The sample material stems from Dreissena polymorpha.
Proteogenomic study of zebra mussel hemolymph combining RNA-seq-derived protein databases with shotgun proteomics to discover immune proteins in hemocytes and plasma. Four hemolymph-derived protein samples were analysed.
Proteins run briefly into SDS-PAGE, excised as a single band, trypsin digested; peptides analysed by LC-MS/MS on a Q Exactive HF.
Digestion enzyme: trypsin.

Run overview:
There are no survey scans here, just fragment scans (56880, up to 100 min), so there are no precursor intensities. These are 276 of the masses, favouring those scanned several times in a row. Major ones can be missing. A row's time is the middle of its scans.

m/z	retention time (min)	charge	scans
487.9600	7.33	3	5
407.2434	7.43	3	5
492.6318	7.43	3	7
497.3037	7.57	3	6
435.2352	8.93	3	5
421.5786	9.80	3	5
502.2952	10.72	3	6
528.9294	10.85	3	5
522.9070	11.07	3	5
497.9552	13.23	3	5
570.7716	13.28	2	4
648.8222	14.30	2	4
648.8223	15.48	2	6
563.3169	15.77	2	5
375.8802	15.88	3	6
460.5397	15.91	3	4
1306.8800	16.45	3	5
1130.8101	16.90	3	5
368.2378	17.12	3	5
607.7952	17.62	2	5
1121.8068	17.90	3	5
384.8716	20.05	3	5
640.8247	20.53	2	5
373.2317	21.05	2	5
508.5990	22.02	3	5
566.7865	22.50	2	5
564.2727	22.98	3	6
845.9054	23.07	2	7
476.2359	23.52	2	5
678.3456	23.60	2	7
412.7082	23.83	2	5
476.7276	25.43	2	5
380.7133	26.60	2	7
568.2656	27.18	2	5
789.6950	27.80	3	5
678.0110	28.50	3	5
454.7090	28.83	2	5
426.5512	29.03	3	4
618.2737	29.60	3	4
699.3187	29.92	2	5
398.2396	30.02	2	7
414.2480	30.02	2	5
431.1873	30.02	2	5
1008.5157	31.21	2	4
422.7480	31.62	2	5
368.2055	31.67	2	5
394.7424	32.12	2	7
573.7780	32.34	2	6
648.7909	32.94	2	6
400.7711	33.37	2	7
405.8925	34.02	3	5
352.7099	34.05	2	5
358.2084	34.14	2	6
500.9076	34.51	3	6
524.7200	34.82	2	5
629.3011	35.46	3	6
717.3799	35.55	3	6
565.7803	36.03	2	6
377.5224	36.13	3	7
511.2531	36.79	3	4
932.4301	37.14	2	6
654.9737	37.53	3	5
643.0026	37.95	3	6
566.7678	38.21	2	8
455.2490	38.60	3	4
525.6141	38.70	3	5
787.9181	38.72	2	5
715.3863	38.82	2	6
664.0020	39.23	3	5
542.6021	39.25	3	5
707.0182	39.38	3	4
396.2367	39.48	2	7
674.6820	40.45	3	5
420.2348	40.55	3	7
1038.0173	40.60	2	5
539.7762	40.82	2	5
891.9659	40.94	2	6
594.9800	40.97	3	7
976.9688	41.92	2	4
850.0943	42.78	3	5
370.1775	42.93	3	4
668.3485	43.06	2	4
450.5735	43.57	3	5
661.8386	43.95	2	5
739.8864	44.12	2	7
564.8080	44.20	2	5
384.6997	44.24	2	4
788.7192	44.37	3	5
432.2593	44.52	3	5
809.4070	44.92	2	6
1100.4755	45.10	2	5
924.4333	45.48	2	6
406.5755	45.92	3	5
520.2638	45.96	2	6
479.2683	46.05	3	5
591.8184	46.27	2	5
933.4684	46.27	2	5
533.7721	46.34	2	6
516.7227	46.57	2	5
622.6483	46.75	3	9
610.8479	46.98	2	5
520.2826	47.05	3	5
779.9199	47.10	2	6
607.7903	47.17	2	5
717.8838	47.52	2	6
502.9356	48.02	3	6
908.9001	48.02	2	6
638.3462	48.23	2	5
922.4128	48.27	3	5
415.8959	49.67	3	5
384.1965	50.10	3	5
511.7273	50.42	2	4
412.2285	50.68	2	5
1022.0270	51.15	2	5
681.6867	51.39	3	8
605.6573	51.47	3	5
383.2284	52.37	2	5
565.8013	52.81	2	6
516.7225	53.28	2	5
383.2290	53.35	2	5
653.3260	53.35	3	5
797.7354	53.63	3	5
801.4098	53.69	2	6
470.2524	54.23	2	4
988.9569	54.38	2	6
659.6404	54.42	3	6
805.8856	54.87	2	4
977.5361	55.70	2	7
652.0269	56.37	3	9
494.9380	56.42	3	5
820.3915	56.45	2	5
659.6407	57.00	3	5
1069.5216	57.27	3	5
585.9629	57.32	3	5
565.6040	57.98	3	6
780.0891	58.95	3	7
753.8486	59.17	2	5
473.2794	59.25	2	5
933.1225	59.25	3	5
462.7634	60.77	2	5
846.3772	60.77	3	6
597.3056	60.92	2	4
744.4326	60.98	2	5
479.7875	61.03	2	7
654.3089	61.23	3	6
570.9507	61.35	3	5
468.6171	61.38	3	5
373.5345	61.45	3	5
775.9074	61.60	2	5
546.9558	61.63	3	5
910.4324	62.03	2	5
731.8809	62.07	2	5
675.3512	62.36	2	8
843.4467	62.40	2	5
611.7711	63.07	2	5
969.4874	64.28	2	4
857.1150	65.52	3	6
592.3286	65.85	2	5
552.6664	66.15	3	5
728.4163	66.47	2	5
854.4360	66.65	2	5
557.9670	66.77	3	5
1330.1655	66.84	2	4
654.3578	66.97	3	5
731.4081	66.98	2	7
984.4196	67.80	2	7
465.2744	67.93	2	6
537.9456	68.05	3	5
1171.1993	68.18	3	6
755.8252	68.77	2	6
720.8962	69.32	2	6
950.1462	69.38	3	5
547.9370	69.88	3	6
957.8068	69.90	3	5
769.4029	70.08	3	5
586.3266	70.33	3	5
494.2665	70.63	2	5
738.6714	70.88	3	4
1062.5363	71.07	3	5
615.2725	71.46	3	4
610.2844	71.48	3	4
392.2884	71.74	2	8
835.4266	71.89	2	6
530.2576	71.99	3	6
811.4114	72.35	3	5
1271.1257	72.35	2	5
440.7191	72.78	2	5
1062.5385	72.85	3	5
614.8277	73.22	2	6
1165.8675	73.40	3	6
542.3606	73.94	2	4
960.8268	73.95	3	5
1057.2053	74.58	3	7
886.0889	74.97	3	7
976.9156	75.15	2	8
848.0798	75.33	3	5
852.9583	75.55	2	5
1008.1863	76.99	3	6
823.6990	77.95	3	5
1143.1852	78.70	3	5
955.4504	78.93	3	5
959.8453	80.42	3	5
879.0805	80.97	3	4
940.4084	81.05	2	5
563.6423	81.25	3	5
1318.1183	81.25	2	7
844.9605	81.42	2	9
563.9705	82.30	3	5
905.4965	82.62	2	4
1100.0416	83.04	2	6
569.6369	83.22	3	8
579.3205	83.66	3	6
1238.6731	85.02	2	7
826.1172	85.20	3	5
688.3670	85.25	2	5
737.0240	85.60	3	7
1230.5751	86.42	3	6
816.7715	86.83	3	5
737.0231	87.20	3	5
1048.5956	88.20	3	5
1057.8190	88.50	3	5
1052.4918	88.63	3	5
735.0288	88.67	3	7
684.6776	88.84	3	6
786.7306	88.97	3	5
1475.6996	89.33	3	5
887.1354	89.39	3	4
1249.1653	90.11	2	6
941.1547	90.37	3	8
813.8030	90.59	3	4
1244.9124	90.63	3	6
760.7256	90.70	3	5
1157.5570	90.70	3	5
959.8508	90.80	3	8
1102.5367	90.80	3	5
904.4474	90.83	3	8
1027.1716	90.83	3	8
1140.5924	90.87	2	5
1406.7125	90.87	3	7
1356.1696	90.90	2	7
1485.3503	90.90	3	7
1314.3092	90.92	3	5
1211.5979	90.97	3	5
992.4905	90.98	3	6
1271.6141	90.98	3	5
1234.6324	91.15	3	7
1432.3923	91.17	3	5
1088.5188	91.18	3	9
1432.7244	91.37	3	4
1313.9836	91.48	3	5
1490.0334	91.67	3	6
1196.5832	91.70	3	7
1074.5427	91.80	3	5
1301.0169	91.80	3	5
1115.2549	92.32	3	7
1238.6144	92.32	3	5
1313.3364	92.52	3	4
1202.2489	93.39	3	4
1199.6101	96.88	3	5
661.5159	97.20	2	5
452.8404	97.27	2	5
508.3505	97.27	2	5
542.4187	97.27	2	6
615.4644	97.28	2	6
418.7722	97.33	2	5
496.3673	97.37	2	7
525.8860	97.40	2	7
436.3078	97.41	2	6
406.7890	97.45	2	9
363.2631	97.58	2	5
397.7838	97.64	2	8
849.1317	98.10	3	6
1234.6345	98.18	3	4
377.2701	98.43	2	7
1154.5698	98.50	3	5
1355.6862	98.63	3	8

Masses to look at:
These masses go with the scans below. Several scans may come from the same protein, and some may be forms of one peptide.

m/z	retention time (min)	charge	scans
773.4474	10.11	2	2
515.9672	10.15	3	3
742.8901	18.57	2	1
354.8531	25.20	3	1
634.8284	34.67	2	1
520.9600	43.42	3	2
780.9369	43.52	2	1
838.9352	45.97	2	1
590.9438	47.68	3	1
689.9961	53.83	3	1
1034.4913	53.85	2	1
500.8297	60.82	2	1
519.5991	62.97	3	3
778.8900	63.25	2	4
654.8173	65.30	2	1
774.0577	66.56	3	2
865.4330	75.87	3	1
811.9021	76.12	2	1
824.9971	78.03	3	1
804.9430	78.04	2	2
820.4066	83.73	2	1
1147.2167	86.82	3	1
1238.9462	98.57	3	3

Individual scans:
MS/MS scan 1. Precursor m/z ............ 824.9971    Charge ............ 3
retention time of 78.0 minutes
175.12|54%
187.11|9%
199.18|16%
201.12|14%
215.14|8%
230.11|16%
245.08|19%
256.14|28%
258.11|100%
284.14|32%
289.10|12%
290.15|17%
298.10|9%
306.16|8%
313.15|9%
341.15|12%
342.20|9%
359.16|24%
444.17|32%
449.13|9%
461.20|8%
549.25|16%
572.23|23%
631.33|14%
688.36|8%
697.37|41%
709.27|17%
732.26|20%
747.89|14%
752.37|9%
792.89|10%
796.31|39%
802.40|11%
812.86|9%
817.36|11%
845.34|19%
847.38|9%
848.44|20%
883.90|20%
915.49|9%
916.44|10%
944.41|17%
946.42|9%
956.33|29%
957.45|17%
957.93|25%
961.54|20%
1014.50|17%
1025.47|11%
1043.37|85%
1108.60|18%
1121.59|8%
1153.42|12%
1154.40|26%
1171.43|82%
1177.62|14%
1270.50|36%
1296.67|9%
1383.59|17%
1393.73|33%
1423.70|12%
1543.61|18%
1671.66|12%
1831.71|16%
Marked peaks: no ion series assigned
Rank 1: unassigned

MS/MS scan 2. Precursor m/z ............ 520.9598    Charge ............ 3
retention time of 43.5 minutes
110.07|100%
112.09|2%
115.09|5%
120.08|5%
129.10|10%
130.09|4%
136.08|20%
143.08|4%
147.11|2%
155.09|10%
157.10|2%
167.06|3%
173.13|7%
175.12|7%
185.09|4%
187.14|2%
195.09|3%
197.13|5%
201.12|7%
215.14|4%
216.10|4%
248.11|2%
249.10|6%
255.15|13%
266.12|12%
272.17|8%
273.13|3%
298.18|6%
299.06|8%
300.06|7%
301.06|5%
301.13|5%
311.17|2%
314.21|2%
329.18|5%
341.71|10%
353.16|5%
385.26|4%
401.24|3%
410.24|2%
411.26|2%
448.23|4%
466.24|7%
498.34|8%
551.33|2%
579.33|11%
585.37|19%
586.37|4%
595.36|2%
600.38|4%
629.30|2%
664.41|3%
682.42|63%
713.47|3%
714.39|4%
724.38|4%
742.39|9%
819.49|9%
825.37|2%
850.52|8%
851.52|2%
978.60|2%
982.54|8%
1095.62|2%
Marked peaks: y1 +R 175.12, y2 +P 272.17, y3 +L 385.26, y4 +L 498.34, y5 +S 585.37, y6 +P 682.42, y6(2+) 341.71, y7 +H 819.49, y7(2+) 410.24, y8 +Y 982.54, y9 +I 1095.62, b2 +HQ 266.12, b3 +S 353.16, b4 +I 466.24, b5 +I 579.33, b6 +Y 742.39, y2-17 255.15, y6-18 664.41, y7-18(2+) 401.24, b2-18 248.11, b2-17 249.10, b4-18 448.23, b6-18 724.38, a5 551.33, a6 714.39, internal-PS-28 157.10, internal-SI-28 173.13, internal-PS 185.09, internal-SI 201.12, internal-QS 216.10, internal-YH-28 273.13, internal-PSL 298.18, internal-YH 301.13, internal-QSI-18 311.17, internal-SII 314.21, internal-QSI 329.18, internal-PSLL 411.26, immonium H 110.07, immonium R-17 112.09, immonium Y 136.08
Rank 1: HQSIIYHPSLLPR [0.99]
From: formyltetrahydrofolate dehydrogenase (DPMN_000340, A0A9D4RPE9)

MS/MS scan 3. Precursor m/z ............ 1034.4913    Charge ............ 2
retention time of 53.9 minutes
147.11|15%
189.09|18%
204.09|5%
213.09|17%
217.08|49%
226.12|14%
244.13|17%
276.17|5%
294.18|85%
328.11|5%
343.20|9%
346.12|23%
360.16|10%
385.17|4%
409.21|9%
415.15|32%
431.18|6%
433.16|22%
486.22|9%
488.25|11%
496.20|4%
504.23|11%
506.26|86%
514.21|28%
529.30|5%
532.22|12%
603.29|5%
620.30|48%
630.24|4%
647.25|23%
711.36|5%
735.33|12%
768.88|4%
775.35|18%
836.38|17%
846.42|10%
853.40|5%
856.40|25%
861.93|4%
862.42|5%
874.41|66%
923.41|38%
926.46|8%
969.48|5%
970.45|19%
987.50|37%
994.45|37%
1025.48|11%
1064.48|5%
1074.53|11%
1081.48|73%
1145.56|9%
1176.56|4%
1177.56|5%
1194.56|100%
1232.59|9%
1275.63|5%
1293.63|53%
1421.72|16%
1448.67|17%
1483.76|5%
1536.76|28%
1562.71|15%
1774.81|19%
Marked peaks: y1 +K 147.11, y2 +F 294.18, y3 +D 409.21, y4 +P 506.26, y5 +N 620.30, y6 +D 735.33, y7 +T 836.38, y8 +S 923.41, y9 +A 994.45, y10 +S 1081.48, y11 +L 1194.56, y12 +V 1293.63, y13 +K 1421.72, y13(2+) 711.36, y14 +D 1536.76, y14(2+) 768.88, y16(2+) +SV 861.93, y17(2+) +E 926.46, b2 +SE 217.08, b3 +E 346.12, b4 +S 433.16, b5 +V 532.22, b6 +D 647.25, b7 +K 775.35, b8 +V 874.41, b9 +L 987.50, b10 +S 1074.53, b11 +A 1145.56, b12 +S 1232.59, b14 +TD 1448.67, b15 +N 1562.71, b17 +PD 1774.81, y4-18 488.25, y11-18 1176.56, y12-18 1275.63, b3-18 328.11, b4-18 415.15, b5-18 514.21, b8-18 856.40, a2 189.09, a5 504.23, a8 846.42, prec-18(2+) 1025.48, internal-PD 213.09, internal-DK 244.13, internal-VDK 343.20, internal-PDF 360.16, internal-ESVD 431.18, y11-18 isotope 1177.56
Rank 1: SEESVDKVLSASTDNPDFK [0.99]
From: RRM domain-containing protein (DPMN_181670, A0A9D4DFQ5)

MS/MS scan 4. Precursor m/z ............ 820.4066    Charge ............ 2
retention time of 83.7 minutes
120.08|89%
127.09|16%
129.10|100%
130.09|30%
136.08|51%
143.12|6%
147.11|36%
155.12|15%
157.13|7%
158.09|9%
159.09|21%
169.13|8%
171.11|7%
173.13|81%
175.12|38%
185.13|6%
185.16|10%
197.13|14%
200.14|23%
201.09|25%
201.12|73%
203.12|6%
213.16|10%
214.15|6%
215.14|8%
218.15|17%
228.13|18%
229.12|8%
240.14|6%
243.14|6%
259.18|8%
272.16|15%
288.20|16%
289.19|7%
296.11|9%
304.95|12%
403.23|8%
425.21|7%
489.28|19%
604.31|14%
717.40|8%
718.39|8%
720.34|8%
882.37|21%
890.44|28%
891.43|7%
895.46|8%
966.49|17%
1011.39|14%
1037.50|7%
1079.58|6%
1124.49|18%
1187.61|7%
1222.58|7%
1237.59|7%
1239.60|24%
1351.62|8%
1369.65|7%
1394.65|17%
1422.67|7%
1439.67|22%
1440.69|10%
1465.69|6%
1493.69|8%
Marked peaks: y1 +K 147.11, y2 +A 218.15, y3 +A 289.19, y4 +N 403.23, y8 895.46, y9 +A 966.49, y10 +L 1079.58, y11 +C(+57.02) 1239.60, y13 +AE 1439.67, y13(2+) 720.34, b2 +SI 201.12, b3 +A 272.16, b8 882.37, b9 +E 1011.39, b10 +L 1124.49, b11 +I 1237.59, b12 +N 1351.62, b13 +A 1422.67, b14 +A 1493.69, y1-18 129.10, y1-17 130.09, y2-18 200.14, y11-17 1222.58, a2 173.13, a13 1394.65, a14 1465.69
Rank 1: SIAEC(+57.02)LADELINAAK + a sodium ion in place of a proton (+21.982 Da) (site open) [0.90]
From: Small ribosomal subunit protein uS7 domain-containing protein (DPMN_147785, A0A9D4J393)

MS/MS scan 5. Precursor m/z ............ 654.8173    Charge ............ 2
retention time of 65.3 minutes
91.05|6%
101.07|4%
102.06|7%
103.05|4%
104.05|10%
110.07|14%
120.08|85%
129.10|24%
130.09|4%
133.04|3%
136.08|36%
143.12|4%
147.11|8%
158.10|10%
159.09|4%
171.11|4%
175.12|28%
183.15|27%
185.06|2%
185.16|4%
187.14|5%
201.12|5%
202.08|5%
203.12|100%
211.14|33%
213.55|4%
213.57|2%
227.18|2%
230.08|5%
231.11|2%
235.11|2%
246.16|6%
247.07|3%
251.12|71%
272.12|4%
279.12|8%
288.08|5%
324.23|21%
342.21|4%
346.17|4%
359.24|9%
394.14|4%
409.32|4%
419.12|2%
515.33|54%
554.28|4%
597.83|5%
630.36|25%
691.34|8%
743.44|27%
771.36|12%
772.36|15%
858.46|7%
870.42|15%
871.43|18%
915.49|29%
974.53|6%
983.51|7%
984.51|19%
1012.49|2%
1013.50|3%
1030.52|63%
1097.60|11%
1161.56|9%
Marked peaks: y1 +R 175.12, y2 +A 246.16, y3 +I 359.24, y5 +GV 515.33, y6 +D 630.36, y7 +I 743.44, y8 +D 858.46, y9 +G 915.49, y10 +D 1030.52, y11 +M 1161.56, b2 +FM 279.12, b3 +D 394.14, y3-17 342.21, a2 251.12, internal-MD 247.07, internal-DGV 272.12, internal-DGD 288.08, internal-MDGD 419.12, immonium M 104.05, immonium F 120.08
Rank 1: FMDGDIDGVIAR [0.99]
From: formyltetrahydrofolate dehydrogenase (DPMN_000340, A0A9D4RPE9)

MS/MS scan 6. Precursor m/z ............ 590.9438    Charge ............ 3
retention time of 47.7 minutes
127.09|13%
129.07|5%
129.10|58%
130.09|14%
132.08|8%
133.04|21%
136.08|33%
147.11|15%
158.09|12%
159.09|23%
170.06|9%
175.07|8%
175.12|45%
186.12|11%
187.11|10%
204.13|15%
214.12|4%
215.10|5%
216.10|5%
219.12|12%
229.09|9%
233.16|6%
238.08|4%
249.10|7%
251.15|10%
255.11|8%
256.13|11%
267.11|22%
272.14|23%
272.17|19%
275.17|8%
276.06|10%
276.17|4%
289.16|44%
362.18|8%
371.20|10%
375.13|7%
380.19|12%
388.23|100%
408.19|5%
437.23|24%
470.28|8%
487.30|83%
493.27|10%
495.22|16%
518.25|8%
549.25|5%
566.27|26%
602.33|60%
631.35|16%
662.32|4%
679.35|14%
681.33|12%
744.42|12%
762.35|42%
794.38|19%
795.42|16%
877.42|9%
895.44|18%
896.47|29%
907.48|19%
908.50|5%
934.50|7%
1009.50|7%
Marked peaks: y1 +R 175.12, y2 +N 289.16, y3 +V 388.23, y4 +V 487.30, y5 +D 602.33, y6 +C(+57.02) 762.35, b3 +WLH 437.23, b3(2+) 219.12, b4 +E 566.27, b5 +I 679.35, b6 +D 794.38, y1-17 158.09, y2-17 272.14, y3-17 371.20, y4-17 470.28, b7-18 877.42, a2 272.17, internal-VN-28 186.12, internal-DV-28 187.11, internal-VN 214.12, internal-DV 215.10, internal-TN 216.10, internal-HE-18 249.10, internal-LH 251.15, internal-HE 267.11, internal-C(+57.02)D 276.06, internal-LHE-18 362.18, internal-C(+57.02)DV 375.13, internal-LHE 380.19, internal-LHEI 493.27, internal-HEID 495.22, immonium C(cam) 133.04, immonium W 159.09
Rank 1: WLHEIDTNC(+57.02)DVVNR [0.99]
From: Ras-related protein Rab-35 (DPMN_013701, A0A9D4N7V3)

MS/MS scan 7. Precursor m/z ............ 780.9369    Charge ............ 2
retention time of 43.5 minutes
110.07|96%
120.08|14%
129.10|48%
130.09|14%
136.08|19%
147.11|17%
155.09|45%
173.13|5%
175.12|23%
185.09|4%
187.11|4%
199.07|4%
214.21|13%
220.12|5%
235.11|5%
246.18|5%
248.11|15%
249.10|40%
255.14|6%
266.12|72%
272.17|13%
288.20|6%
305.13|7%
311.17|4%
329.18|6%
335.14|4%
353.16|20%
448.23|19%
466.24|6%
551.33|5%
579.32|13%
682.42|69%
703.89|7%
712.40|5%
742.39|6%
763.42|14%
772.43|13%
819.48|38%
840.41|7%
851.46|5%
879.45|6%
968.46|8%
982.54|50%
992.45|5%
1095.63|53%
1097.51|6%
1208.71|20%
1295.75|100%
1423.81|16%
Same neutral mass as scan 2, in a different charge state and at about the same time. Recurring here: that scan's b5, b6, y1, y2, y6, y7, y8 and y9.
Marked peaks: y1 +R 175.12, y2 +P 272.17, y6 682.42, y7 +H 819.48, y8 +Y 982.54, y9 +I 1095.63, y10 +I 1208.71, y11 +S 1295.75, y12 +Q 1423.81, y12(2+) 712.40, b2 +HQ 266.12, b3 +S 353.16, b4 +I 466.24, b5 +I 579.32, b6 +Y 742.39, b7 +H 879.45, y2-17 255.14, y12-17(2+) 703.89, b2-18 248.11, b2-17 249.10, b3-18 335.14, b4-18 448.23, a5 551.33, internal-PS 185.09, internal-QSI-18 311.17, internal-QSI 329.18, immonium H 110.07, immonium Y 136.08
Rank 1: HQSIIYHPSLLPR [0.99]
From: formyltetrahydrofolate dehydrogenase (DPMN_000340, A0A9D4RPE9)

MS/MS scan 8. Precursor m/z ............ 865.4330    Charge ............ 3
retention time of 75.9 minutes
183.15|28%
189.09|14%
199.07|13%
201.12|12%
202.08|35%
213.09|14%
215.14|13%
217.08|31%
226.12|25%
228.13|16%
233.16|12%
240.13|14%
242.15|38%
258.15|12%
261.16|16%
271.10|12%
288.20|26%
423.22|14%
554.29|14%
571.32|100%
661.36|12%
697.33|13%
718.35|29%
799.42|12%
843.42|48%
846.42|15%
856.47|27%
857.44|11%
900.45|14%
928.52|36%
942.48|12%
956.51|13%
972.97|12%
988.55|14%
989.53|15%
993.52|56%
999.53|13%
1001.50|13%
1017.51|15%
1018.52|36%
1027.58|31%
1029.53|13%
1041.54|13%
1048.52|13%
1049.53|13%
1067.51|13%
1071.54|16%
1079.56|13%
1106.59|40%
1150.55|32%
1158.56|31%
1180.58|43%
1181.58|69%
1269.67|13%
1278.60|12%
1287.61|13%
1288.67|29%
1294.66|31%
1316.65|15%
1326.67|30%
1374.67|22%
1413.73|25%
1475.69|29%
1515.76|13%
Marked peaks: y3 +FEK 423.22, y6 +KEY 843.42, y7 +L 956.51, y8 +D 1071.54, y9 +S 1158.56, y10 +E 1287.61, y11 +S 1374.67, y12 +T 1475.69, b9 988.55, y2-18 258.15, y5-18 697.33, b12-17 1288.67, b20-17(2+) 1150.55
Rank 1: KLFVGGISWETSESDLKEYFEK selected as M+2 [0.90]
From: RRM domain-containing protein (DPMN_181670, A0A9D4DFQ5)

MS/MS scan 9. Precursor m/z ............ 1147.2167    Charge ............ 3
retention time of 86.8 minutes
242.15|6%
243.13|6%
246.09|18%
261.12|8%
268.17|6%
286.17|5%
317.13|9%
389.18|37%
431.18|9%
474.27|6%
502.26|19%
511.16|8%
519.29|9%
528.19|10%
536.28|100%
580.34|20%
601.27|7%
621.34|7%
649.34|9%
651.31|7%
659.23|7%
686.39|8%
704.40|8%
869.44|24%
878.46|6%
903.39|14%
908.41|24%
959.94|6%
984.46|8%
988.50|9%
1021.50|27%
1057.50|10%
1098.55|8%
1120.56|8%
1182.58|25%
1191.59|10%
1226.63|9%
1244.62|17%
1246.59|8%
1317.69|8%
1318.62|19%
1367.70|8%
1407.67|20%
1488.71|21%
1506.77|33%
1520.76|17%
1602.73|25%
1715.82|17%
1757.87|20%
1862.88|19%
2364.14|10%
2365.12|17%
Marked peaks: y5 580.34, y8 +SSD 869.44, y9 +D 984.46, y11 +FL 1244.62, y14 +DNE 1602.73, y15 +I 1715.82, y16 +F 1862.88, y17(2+) +L 988.50, y20 +PYQ 2364.14, y20(2+) 1182.58, b2 +MN 246.09, b3 +A 317.13, b4 +N 431.18, b5-17 528.19, b6-17 659.23, internal-ALT-18 268.17, internal-ALT 286.17, internal-PYQ 389.18, internal-PYQLF 649.34, y20 isotope 2365.12
Rank 1: MNANNMALTIPYQLFIDNEFLDSSDGKTFK selected as M+2 [0.70] or MNANN(+0.98)MALTIPYQLFIDNEFLDSSDGKTFK selected as M+1 [0.15]
Either deamidation, or the instrument picked a heavier isotope.
From: formyltetrahydrofolate dehydrogenase (DPMN_000340, A0A9D4RPE9)

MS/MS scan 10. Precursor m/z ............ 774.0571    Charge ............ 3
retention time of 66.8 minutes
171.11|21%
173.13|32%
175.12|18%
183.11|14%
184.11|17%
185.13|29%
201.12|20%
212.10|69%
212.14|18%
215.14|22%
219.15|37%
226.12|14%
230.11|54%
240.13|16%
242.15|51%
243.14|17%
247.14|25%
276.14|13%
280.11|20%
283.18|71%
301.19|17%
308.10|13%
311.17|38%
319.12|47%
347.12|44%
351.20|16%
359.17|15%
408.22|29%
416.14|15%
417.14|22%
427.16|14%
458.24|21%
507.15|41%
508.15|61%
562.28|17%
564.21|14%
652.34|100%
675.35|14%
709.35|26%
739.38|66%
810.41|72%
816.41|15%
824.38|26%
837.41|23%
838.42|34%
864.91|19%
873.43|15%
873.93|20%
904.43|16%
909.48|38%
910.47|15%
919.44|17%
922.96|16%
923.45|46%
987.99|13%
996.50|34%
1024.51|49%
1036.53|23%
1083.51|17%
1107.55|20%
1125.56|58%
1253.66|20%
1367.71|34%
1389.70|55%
Marked peaks: y3 +GFK 351.20, y4 +G 408.22, y6 +PF 652.34, y7 +S 739.38, y8 +A 810.41, y9 +V 909.48, y10 +D 1024.51, y11 +T 1125.56, y12 +K 1253.66, y15(2+) +TYN 816.41, y16(2+) +N 873.43, y17(2+) +V 922.96, y18(2+) +F 996.50, b3 +AGT 230.11, y11-18 1107.55, y13-18(2+) 675.35, y16-17(2+) 864.91, y18-17(2+) 987.99, b3-18 212.10, b4-18 311.17, b5-18 458.24, internal-VA 171.11, internal-TV-28 173.13, internal-TV-18 183.11, internal-TV 201.12, internal-VF-28 219.15, internal-NK 243.14, internal-VF 247.14, internal-PFGG 359.17, y16(2+) isotope 873.93
Rank 1: AGTVFVNTYNKTDVASPFGGFK [0.99]
From: formyltetrahydrofolate dehydrogenase (DPMN_000340, A0A9D4RPE9)
Further peaks fit a co-eluting peptide: AIGLEGDM(+15.99)KPGQAIVDFAEQSK (3+), giving b2 185.13, b3 242.15, y5 562.28, y6 709.35, y7 824.38, y9 1036.53, y13 1389.70

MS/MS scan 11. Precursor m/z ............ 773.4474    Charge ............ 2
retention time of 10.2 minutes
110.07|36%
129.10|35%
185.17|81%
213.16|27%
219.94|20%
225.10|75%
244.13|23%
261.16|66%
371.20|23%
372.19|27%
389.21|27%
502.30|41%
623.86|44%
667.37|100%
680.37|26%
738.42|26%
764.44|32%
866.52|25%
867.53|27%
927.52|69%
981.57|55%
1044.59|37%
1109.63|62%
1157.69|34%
Marked peaks: y2 +NK 261.16, y3 +Q 389.21, y4 +L 502.30, y6 +HV 738.42, y7 +K 866.52, y9 +KD 1109.63, y10(2+) +H 623.86, y11(2+) +S 667.37, b2 +VL 213.16, b6 680.37, b9 +KHV 1044.59, b10 +L 1157.69, y1-18 129.10, y2-17 244.13, y3-18 371.20, y3-17 372.19, b8-18 927.52, a2 185.17, prec-18(2+) 764.44, internal-SH 225.10, immonium H 110.07, y7 isotope 867.53
Rank 1: VLSHKDKHVLQNK [0.99]
From: RRM domain-containing protein (DPMN_181670, A0A9D4DFQ5)

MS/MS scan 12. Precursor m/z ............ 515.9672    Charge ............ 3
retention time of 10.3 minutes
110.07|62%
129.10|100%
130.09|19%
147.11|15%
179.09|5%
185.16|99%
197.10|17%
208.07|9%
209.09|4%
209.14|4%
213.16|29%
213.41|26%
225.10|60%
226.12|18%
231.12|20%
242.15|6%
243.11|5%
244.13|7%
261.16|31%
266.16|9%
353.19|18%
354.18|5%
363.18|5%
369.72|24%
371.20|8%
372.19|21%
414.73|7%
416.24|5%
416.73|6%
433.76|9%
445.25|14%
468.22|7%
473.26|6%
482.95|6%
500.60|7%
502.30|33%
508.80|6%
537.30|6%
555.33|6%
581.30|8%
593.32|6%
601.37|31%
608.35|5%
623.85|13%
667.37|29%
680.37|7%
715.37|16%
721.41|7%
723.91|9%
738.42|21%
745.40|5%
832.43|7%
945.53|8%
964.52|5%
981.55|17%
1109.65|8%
The same neutral mass as scan 11, at another charge and at about the same time. The peaks in common include scan 11's b2, b6, y2, y4, y6, y9, y10(2+) and y11(2+).
Marked peaks: y1 +K 147.11, y2 +N 261.16, y4 +LQ 502.30, y5 +V 601.37, y6 +H 738.42, y6(2+) 369.72, y7(2+) +K 433.76, y8 +D 981.55, y9 +K 1109.65, y9(2+) 555.33, y10(2+) +H 623.85, y10(3+) 416.24, y11(2+) +S 667.37, y11(3+) 445.25, y12(2+) +L 723.91, y12(3+) 482.95, b2 +VL 213.16, b6 680.37, b8 +KH 945.53, b8(2+) 473.26, y1-18 129.10, y1-17 130.09, y2-17 244.13, y3-18 371.20, y3-17 372.19, y8-17 964.52, a2 185.16, internal-SH-28 197.10, internal-SH 225.10, internal-LQ 242.15, internal-QN 243.11, internal-HK 266.16, internal-SHK 353.19, internal-SHKD 468.22, immonium H 110.07
Rank 1: VLSHKDKHVLQNK [0.99]
From: RRM domain-containing protein (DPMN_181670, A0A9D4DFQ5)

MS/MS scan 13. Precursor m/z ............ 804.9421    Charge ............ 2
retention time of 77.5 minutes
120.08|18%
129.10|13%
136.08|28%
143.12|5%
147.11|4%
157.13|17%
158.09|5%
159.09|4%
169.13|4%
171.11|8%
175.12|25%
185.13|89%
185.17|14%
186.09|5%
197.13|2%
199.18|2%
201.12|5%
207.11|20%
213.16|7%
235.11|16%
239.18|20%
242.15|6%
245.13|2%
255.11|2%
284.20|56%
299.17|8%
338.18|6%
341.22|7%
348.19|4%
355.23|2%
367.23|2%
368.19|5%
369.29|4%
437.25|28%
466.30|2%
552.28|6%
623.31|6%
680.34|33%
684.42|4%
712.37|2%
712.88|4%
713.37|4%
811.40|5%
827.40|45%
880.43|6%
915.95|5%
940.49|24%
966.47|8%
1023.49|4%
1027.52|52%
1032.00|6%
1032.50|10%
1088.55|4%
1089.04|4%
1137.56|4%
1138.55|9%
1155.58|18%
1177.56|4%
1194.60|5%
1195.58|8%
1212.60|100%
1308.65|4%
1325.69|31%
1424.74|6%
Marked peaks: y1 +R 175.12, y2 +Y 338.18, y3 +V 437.25, y4 +D 552.28, y5 +A 623.31, y6 +G 680.34, y7 +F 827.40, y8 +L 940.49, y9 +S 1027.52, y10 +Q 1155.58, y11 +G 1212.60, y12 +I 1325.69, y13 +V 1424.74, y13(2+) 712.88, b2 +IA 185.13, b3 +V 284.20, y1-17 158.09, y10-17 1138.55, y11-18 1194.60, y11-17 1195.58, y12-17 1308.65, a2 157.13, internal-AV-28 143.12, internal-AV 171.11, internal-VI-28 185.17, internal-GQ 186.09, internal-SL 201.12, internal-VI 213.16, internal-IGQ 299.17, internal-AVIG 341.22, internal-SLF 348.19, immonium F 120.08, immonium Y 136.08, y13(2+) isotope 713.37
Rank 1: IAVIGQSLFGADVYR [0.99]
From: formyltetrahydrofolate dehydrogenase (DPMN_000340, A0A9D4RPE9)

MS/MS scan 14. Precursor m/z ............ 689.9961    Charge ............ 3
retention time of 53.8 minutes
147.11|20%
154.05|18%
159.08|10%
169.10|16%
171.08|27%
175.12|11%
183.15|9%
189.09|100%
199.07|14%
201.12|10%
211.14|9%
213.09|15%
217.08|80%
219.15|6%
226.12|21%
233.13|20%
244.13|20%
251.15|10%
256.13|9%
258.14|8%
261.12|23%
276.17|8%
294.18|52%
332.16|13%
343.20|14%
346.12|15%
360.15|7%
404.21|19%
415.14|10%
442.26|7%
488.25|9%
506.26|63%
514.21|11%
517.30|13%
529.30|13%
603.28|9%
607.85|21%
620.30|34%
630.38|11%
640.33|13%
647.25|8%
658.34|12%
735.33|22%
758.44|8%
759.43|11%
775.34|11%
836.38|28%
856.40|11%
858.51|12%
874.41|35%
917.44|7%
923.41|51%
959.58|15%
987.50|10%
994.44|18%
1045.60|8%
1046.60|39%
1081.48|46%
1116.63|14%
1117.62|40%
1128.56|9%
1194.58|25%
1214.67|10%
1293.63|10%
Same neutral mass as scan 3, at another charge and at about the same time. The peaks in common include that scan's y4, y5, y6, y7, y8, y9, y10 and y12.
Marked peaks: y1 +K 147.11, y2 +F 294.18, y4 +PD 506.26, y5 +N 620.30, y6 +D 735.33, y7 +T 836.38, y8 +S 923.41, y9 +A 994.44, y10 +S 1081.48, y12 +VL 1293.63, b2 +SE 217.08, b3 +E 346.12, b6 +SVD 647.25, b7 +K 775.34, b8 +V 874.41, b9 +L 987.50, y4-18 488.25, y5-17 603.28, b2-18 199.07, b4-18 415.14, b5-18 514.21, b8-18 856.40, a2 189.09, internal-SA 159.08, internal-LS 201.12, internal-PD 213.09, internal-DK 244.13, internal-VDK 343.20, internal-PDF 360.15, internal-VDKV 442.26
Rank 1: SEESVDKVLSASTDNPDFK [0.99]
From: RRM domain-containing protein (DPMN_181670, A0A9D4DFQ5)
Further peaks fit a co-eluting peptide: YPASTVQILGAEK (2+), giving b2 261.12, b3 332.16, y4 404.21, y5 517.30, y7 758.44, y11 1116.63

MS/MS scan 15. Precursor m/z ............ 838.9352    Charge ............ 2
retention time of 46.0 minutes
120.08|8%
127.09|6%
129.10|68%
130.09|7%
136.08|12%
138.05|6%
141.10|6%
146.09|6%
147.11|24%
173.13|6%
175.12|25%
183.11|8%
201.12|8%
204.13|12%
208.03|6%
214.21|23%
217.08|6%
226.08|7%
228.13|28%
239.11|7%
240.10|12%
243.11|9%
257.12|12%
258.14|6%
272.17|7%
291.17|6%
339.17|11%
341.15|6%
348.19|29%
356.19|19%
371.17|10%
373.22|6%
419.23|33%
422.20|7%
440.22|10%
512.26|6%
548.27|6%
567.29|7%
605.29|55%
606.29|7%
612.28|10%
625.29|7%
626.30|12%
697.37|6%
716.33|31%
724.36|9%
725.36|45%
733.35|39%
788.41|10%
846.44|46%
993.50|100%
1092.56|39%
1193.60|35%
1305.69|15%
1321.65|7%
Marked peaks: y1 +K 147.11, y2 +G 204.13, y3 +S 291.17, y4 +G 348.19, y5 +A 419.23, y6 +E 548.27, y7 +G 605.29, y8 +Q 733.35, y9 +I 846.44, y10 +F 993.50, y11 +V 1092.56, y12 +T 1193.60, y13 +Q 1321.65, y14(2+) +Q 725.36, b2 +LN 228.13, b3 +Q 356.19, y1-18 129.10, y1-17 130.09, y8-17 716.33, b3-17 339.17, b5-18 567.29, internal-TV-28 173.13, internal-TV-18 183.11, internal-TV 201.12, internal-NQ 243.11, internal-QQ 257.12, internal-NQQ 371.17, immonium F 120.08
Rank 1: LNQQTVFIQGEAGSGK [0.99]
From: NACHT domain-containing protein (DPMN_171507, A0A9D4IFM6)

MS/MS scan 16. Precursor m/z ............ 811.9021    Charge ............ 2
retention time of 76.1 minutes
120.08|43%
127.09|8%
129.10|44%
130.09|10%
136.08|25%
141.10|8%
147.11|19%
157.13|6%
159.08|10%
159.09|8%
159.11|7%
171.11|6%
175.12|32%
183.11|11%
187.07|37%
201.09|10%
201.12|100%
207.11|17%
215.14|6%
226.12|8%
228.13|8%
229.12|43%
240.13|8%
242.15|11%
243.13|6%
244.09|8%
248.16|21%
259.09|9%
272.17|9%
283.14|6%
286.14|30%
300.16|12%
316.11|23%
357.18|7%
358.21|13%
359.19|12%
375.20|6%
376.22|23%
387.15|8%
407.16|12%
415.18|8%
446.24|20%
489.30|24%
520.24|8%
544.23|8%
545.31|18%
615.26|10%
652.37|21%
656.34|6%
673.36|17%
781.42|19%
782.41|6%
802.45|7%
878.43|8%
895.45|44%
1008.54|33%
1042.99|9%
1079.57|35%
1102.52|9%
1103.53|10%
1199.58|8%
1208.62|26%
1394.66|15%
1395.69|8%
Marked peaks: y1 +K 147.11, y2 +T 248.16, y3 +Q 376.22, y4 +L 489.30, y5 +Y 652.37, y6 +E 781.42, y7 +N 895.45, y8 +L 1008.54, y9 +A 1079.57, y10 +E 1208.62, b2 +DL 229.12, b3 +G 286.14, b4 +E 415.18, b5 +E 544.23, b6 +A 615.26, y1-18 129.10, y1-17 130.09, y3-18 358.21, y3-17 359.19, y7-17 878.43, a2 201.12, internal-GE-28 159.08, internal-LG 171.11, internal-GE 187.07, internal-EA 201.09, internal-LN 228.13, internal-LQ 242.15, internal-NE 244.09, internal-EE 259.09, internal-LGE 300.16, internal-GEE 316.11, internal-LNE 357.18, internal-GEEA 387.15, internal-NEY 407.16, internal-LNEY 520.24, immonium Y 136.08
Rank 1: DLGEEALNEYLQTK [0.99]
From: formyltetrahydrofolate dehydrogenase (DPMN_000340, A0A9D4RPE9)

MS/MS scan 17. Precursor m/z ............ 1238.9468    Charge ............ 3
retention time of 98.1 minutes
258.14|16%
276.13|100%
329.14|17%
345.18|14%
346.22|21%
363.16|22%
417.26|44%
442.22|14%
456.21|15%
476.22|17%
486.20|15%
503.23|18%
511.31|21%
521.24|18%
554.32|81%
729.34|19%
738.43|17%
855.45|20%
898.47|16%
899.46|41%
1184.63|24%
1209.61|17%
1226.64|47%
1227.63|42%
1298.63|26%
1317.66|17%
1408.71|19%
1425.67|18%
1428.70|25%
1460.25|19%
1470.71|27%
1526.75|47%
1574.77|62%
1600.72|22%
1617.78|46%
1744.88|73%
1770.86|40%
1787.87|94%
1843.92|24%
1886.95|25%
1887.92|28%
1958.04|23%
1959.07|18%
Marked peaks: no ion series assigned
Rank 1: unidentified

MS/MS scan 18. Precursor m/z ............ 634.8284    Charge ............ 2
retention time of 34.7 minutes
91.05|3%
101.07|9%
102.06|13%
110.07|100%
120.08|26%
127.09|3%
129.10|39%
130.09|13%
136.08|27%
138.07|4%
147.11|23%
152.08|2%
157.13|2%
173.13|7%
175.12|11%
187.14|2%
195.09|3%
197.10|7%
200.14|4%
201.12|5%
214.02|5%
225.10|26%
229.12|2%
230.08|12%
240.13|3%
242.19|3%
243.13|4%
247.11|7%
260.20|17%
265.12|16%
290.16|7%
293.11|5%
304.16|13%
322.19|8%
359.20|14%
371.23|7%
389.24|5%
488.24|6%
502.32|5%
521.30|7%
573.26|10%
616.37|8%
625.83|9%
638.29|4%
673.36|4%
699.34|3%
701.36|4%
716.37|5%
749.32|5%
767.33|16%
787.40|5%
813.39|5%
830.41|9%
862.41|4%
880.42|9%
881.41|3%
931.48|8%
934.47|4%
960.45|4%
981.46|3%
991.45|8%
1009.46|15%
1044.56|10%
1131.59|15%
Marked peaks: y1 +K 147.11, y2 +I 260.20, y3 +E 389.24, y4 +I 502.32, y8 931.48, y9 +L 1044.56, y10 +S 1131.59, b2 +HS 225.10, b6 638.29, b7 +E 767.33, b8 +I 880.42, b9 +E 1009.46, y1-18 129.10, y1-17 130.09, y2-18 242.19, y3-18 371.23, b7-18 749.32, b8-18 862.41, b9-18 991.45, a2 197.10, prec-18(2+) 625.83, internal-SL-28 173.13, internal-SL 201.12, internal-EI 243.13, immonium E 102.06, immonium H 110.07
Rank 1: HSLGNEEIEIK [0.99]
From: RRM domain-containing protein (DPMN_181670, A0A9D4DFQ5)

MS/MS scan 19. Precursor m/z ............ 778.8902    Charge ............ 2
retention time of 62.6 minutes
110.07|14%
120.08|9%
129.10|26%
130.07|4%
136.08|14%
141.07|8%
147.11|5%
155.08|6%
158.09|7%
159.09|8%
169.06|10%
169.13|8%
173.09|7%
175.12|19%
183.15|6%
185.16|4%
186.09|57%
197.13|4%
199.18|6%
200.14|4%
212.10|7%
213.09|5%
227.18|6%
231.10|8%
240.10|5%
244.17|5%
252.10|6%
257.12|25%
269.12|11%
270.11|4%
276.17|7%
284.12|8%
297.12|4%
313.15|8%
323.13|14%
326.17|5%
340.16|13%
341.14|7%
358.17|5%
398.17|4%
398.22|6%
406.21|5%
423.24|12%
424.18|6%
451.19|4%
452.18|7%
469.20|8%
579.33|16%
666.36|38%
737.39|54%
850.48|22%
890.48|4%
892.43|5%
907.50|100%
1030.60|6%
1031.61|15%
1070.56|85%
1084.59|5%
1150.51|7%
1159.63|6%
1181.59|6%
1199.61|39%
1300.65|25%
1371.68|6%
Marked peaks: y1 +R 175.12, y2 +T 276.17, y3 +F 423.24, y5 +GV 579.33, y6 +S 666.36, y7 +A 737.39, y8 +L 850.48, y9 +G 907.50, y10 +Y 1070.56, y11 +E 1199.61, y12 +T 1300.65, y13 +A 1371.68, b2 +AN 186.09, b3 +A 257.12, b4 +T 358.17, y3-17 406.21, y9-17 890.48, y11-18 1181.59, b2-17 169.06, b3-17 240.10, b4-18 340.16, b4-17 341.14, b5-18 469.20, a2 158.09, internal-AT-18 155.08, internal-AT 173.09, internal-TE-18 213.09, internal-TE 231.10, immonium F 120.08, immonium Y 136.08
Rank 1: ANATEYGLASGVFTR [0.99]
From: formyltetrahydrofolate dehydrogenase (DPMN_000340, A0A9D4RPE9)

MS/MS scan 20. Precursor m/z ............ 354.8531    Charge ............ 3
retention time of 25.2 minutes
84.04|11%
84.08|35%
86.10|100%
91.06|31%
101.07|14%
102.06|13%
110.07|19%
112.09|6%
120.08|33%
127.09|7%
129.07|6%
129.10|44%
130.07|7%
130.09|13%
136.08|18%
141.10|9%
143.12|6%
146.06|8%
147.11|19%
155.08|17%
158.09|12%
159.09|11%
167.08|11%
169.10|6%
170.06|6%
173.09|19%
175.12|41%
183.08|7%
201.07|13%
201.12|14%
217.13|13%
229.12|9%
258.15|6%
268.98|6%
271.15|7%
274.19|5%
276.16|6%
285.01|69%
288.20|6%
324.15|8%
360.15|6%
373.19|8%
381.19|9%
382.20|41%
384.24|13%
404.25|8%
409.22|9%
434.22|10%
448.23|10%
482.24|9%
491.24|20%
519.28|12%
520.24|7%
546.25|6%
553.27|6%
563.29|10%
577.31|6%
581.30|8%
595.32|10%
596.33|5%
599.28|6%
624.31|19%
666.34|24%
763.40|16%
Marked peaks: y1 +K 147.11, y2 +E 276.16, y3 +K 404.25, y4 +D 519.28, y5 +F 666.34, y6 +P 763.40, y6(2+) 382.20, y8(2+) +EA 482.24, b2 +VE 229.12, y1-18 129.10, y1-17 130.09, y2-18 258.15, y6-18(2+) 373.19, a2 201.12, internal-PFD 360.15, immonium E-18 84.04, immonium K-17 84.08, immonium E 102.06, immonium F 120.08
Rank 1: VEAPFDKEK [0.99]
From: RRM domain-containing protein (DPMN_181670, A0A9D4DFQ5)

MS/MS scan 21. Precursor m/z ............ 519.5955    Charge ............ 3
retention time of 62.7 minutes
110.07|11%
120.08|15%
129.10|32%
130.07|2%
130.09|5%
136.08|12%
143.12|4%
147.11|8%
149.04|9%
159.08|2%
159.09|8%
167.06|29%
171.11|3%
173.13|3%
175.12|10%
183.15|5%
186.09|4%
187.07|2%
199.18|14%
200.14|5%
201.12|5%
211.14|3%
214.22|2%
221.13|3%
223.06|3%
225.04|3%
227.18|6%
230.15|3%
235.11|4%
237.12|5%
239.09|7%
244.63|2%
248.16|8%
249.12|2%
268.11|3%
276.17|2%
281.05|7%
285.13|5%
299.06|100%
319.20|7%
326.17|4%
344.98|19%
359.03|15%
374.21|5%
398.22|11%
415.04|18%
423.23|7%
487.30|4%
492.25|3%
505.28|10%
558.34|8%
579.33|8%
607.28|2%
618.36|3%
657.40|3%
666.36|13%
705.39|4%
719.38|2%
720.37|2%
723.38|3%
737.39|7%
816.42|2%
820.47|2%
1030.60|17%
The same neutral mass as scan 19, at another charge and at about the same time. The peaks in common include that scan's b2, y1, y2, y3, y5, y6 and y7.
Marked peaks: y1 +R 175.12, y2 +T 276.17, y3 +F 423.23, y5 +GV 579.33, y6 +S 666.36, y7 +A 737.39, b2 +AN 186.09, y4-17 505.28, y7-18 719.38, y7-17 720.37, immonium F 120.08, immonium Y 136.08
Rank 1: ANATEYGLASGVFTR [0.99]
From: formyltetrahydrofolate dehydrogenase (DPMN_000340, A0A9D4RPE9)
Further peaks fit a co-eluting peptide: IIVAKPLYVALAQR (3+), giving b2 227.18, y3 374.21, y4 487.30, y5 558.34, y6 657.40, y7 820.47, y9 1030.60

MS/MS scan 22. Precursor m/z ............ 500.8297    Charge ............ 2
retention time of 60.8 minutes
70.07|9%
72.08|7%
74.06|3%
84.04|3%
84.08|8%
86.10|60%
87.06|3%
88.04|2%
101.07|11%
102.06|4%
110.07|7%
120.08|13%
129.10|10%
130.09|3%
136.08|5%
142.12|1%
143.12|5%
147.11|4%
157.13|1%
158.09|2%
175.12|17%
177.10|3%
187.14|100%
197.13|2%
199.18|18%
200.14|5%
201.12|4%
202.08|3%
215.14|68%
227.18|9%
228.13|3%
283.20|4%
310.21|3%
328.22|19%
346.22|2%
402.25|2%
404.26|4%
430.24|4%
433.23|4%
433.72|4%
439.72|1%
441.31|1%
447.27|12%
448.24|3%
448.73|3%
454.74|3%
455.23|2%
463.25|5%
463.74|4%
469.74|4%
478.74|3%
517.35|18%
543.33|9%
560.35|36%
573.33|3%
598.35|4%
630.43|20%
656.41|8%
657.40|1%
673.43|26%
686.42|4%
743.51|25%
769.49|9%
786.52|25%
Marked peaks: y1 +K 147.11, y5 560.35, y6 +L 673.43, y7 +L 786.52, b2 +TI 215.14, b3 +L 328.22, b4 +L 441.31, y1-18 129.10, y1-17 130.09, y5-17 543.33, y6-17 656.41, y7-17 769.49, b2-18 197.13, b3-18 310.21, a1 74.06, a2 187.14, internal-IL-28 199.18, internal-IL 227.18, immonium V 72.08, immonium K-17 84.08, immonium L/I 86.10
Rank 1: TILLASRVK [0.70]
From: Uncharacterized protein (DPMN_082087, A0A9D3Y7H8), if the peptide is right

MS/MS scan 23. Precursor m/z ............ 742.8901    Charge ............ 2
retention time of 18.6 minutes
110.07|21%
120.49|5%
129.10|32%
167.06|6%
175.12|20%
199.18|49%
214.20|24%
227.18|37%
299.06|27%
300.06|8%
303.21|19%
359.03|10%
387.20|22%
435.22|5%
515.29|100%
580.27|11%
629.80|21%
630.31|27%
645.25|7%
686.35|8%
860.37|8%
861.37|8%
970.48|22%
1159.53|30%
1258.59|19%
Marked peaks: y2 +RK 303.21, y4 +PD 515.29, y5 +D 630.31, y7 +DD 860.37, y10 +GNK 1159.53, y10(2+) 580.27, y11 +V 1258.59, y11(2+) 629.80, y12(2+) +L 686.35, b2 +IL 227.18, b9 970.48, y1-18 129.10, a2 199.18
Rank 1: ILVGNKDDDPDRK [0.99]
From: Ras-related protein Rab-35 (DPMN_013701, A0A9D4N7V3)

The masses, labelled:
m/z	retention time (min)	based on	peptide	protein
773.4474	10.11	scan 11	VLSHKDKHVLQNK	RRM domain-containing protein (A0A9D4DFQ5)
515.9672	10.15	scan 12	VLSHKDKHVLQNK	RRM domain-containing protein (A0A9D4DFQ5)
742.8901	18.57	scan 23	ILVGNKDDDPDRK	Ras-related protein Rab-35 (A0A9D4N7V3)
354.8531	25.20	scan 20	VEAPFDKEK	RRM domain-containing protein (A0A9D4DFQ5)
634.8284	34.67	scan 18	HSLGNEEIEIK	RRM domain-containing protein (A0A9D4DFQ5)
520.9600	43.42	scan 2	HQSIIYHPSLLPR	formyltetrahydrofolate dehydrogenase (A0A9D4RPE9)
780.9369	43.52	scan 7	HQSIIYHPSLLPR	formyltetrahydrofolate dehydrogenase (A0A9D4RPE9)
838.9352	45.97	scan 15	LNQQTVFIQGEAGSGK	NACHT domain-containing protein (A0A9D4IFM6)
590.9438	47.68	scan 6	WLHEIDTNC(+57.02)DVVNR	Ras-related protein Rab-35 (A0A9D4N7V3)
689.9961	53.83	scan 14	SEESVDKVLSASTDNPDFK	RRM domain-containing protein (A0A9D4DFQ5)
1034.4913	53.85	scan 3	SEESVDKVLSASTDNPDFK	RRM domain-containing protein (A0A9D4DFQ5)
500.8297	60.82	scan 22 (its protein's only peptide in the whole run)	TILLASRVK (uncertain)	Uncharacterized protein (A0A9D3Y7H8), if the peptide is right (rests on one peptide)
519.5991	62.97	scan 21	ANATEYGLASGVFTR	formyltetrahydrofolate dehydrogenase (A0A9D4RPE9)
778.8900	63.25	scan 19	ANATEYGLASGVFTR	formyltetrahydrofolate dehydrogenase (A0A9D4RPE9)
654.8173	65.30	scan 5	FMDGDIDGVIAR	formyltetrahydrofolate dehydrogenase (A0A9D4RPE9)
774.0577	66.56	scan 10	AGTVFVNTYNKTDVASPFGGFK	formyltetrahydrofolate dehydrogenase (A0A9D4RPE9)
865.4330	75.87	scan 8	KLFVGGISWETSESDLKEYFEK selected as M+2	RRM domain-containing protein (A0A9D4DFQ5)
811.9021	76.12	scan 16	DLGEEALNEYLQTK	formyltetrahydrofolate dehydrogenase (A0A9D4RPE9)
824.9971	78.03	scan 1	no label	-
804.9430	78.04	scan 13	IAVIGQSLFGADVYR	formyltetrahydrofolate dehydrogenase (A0A9D4RPE9)
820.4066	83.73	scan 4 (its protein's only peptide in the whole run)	SIAEC(+57.02)LADELINAAK + a sodium ion in place of a proton (+21.982 Da) (site open)	Small ribosomal subunit protein uS7 domain-containing protein (A0A9D4J393) (rests on one peptide)
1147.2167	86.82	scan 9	MNANNMALTIPYQLFIDNEFLDSSDGKTFK selected as M+2 (uncertain)	formyltetrahydrofolate dehydrogenase (A0A9D4RPE9)
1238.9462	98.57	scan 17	no label	-

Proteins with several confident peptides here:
- Scans 2, 5, 7, 9, 10, 13, 16, 19 and 21: 7 peptides of formyltetrahydrofolate dehydrogenase (DPMN_000340, A0A9D4RPE9). These scans cover residues 282-296, 379-391, 688-717, 1092-1118, 1132-1153 and 1160-1173 of its 1181 residues.
- Scans 3, 8, 11, 12, 14, 18 and 20: 5 peptides of RRM domain-containing protein (DPMN_181670, A0A9D4DFQ5). These scans cover residues 27-48, 83-95, 143-151 and 164-193 of its 333 residues.
- Scans 6 and 23: 2 peptides of Ras-related protein Rab-35 (DPMN_013701, A0A9D4N7V3). These scans cover residues 143-169 of its 246 residues.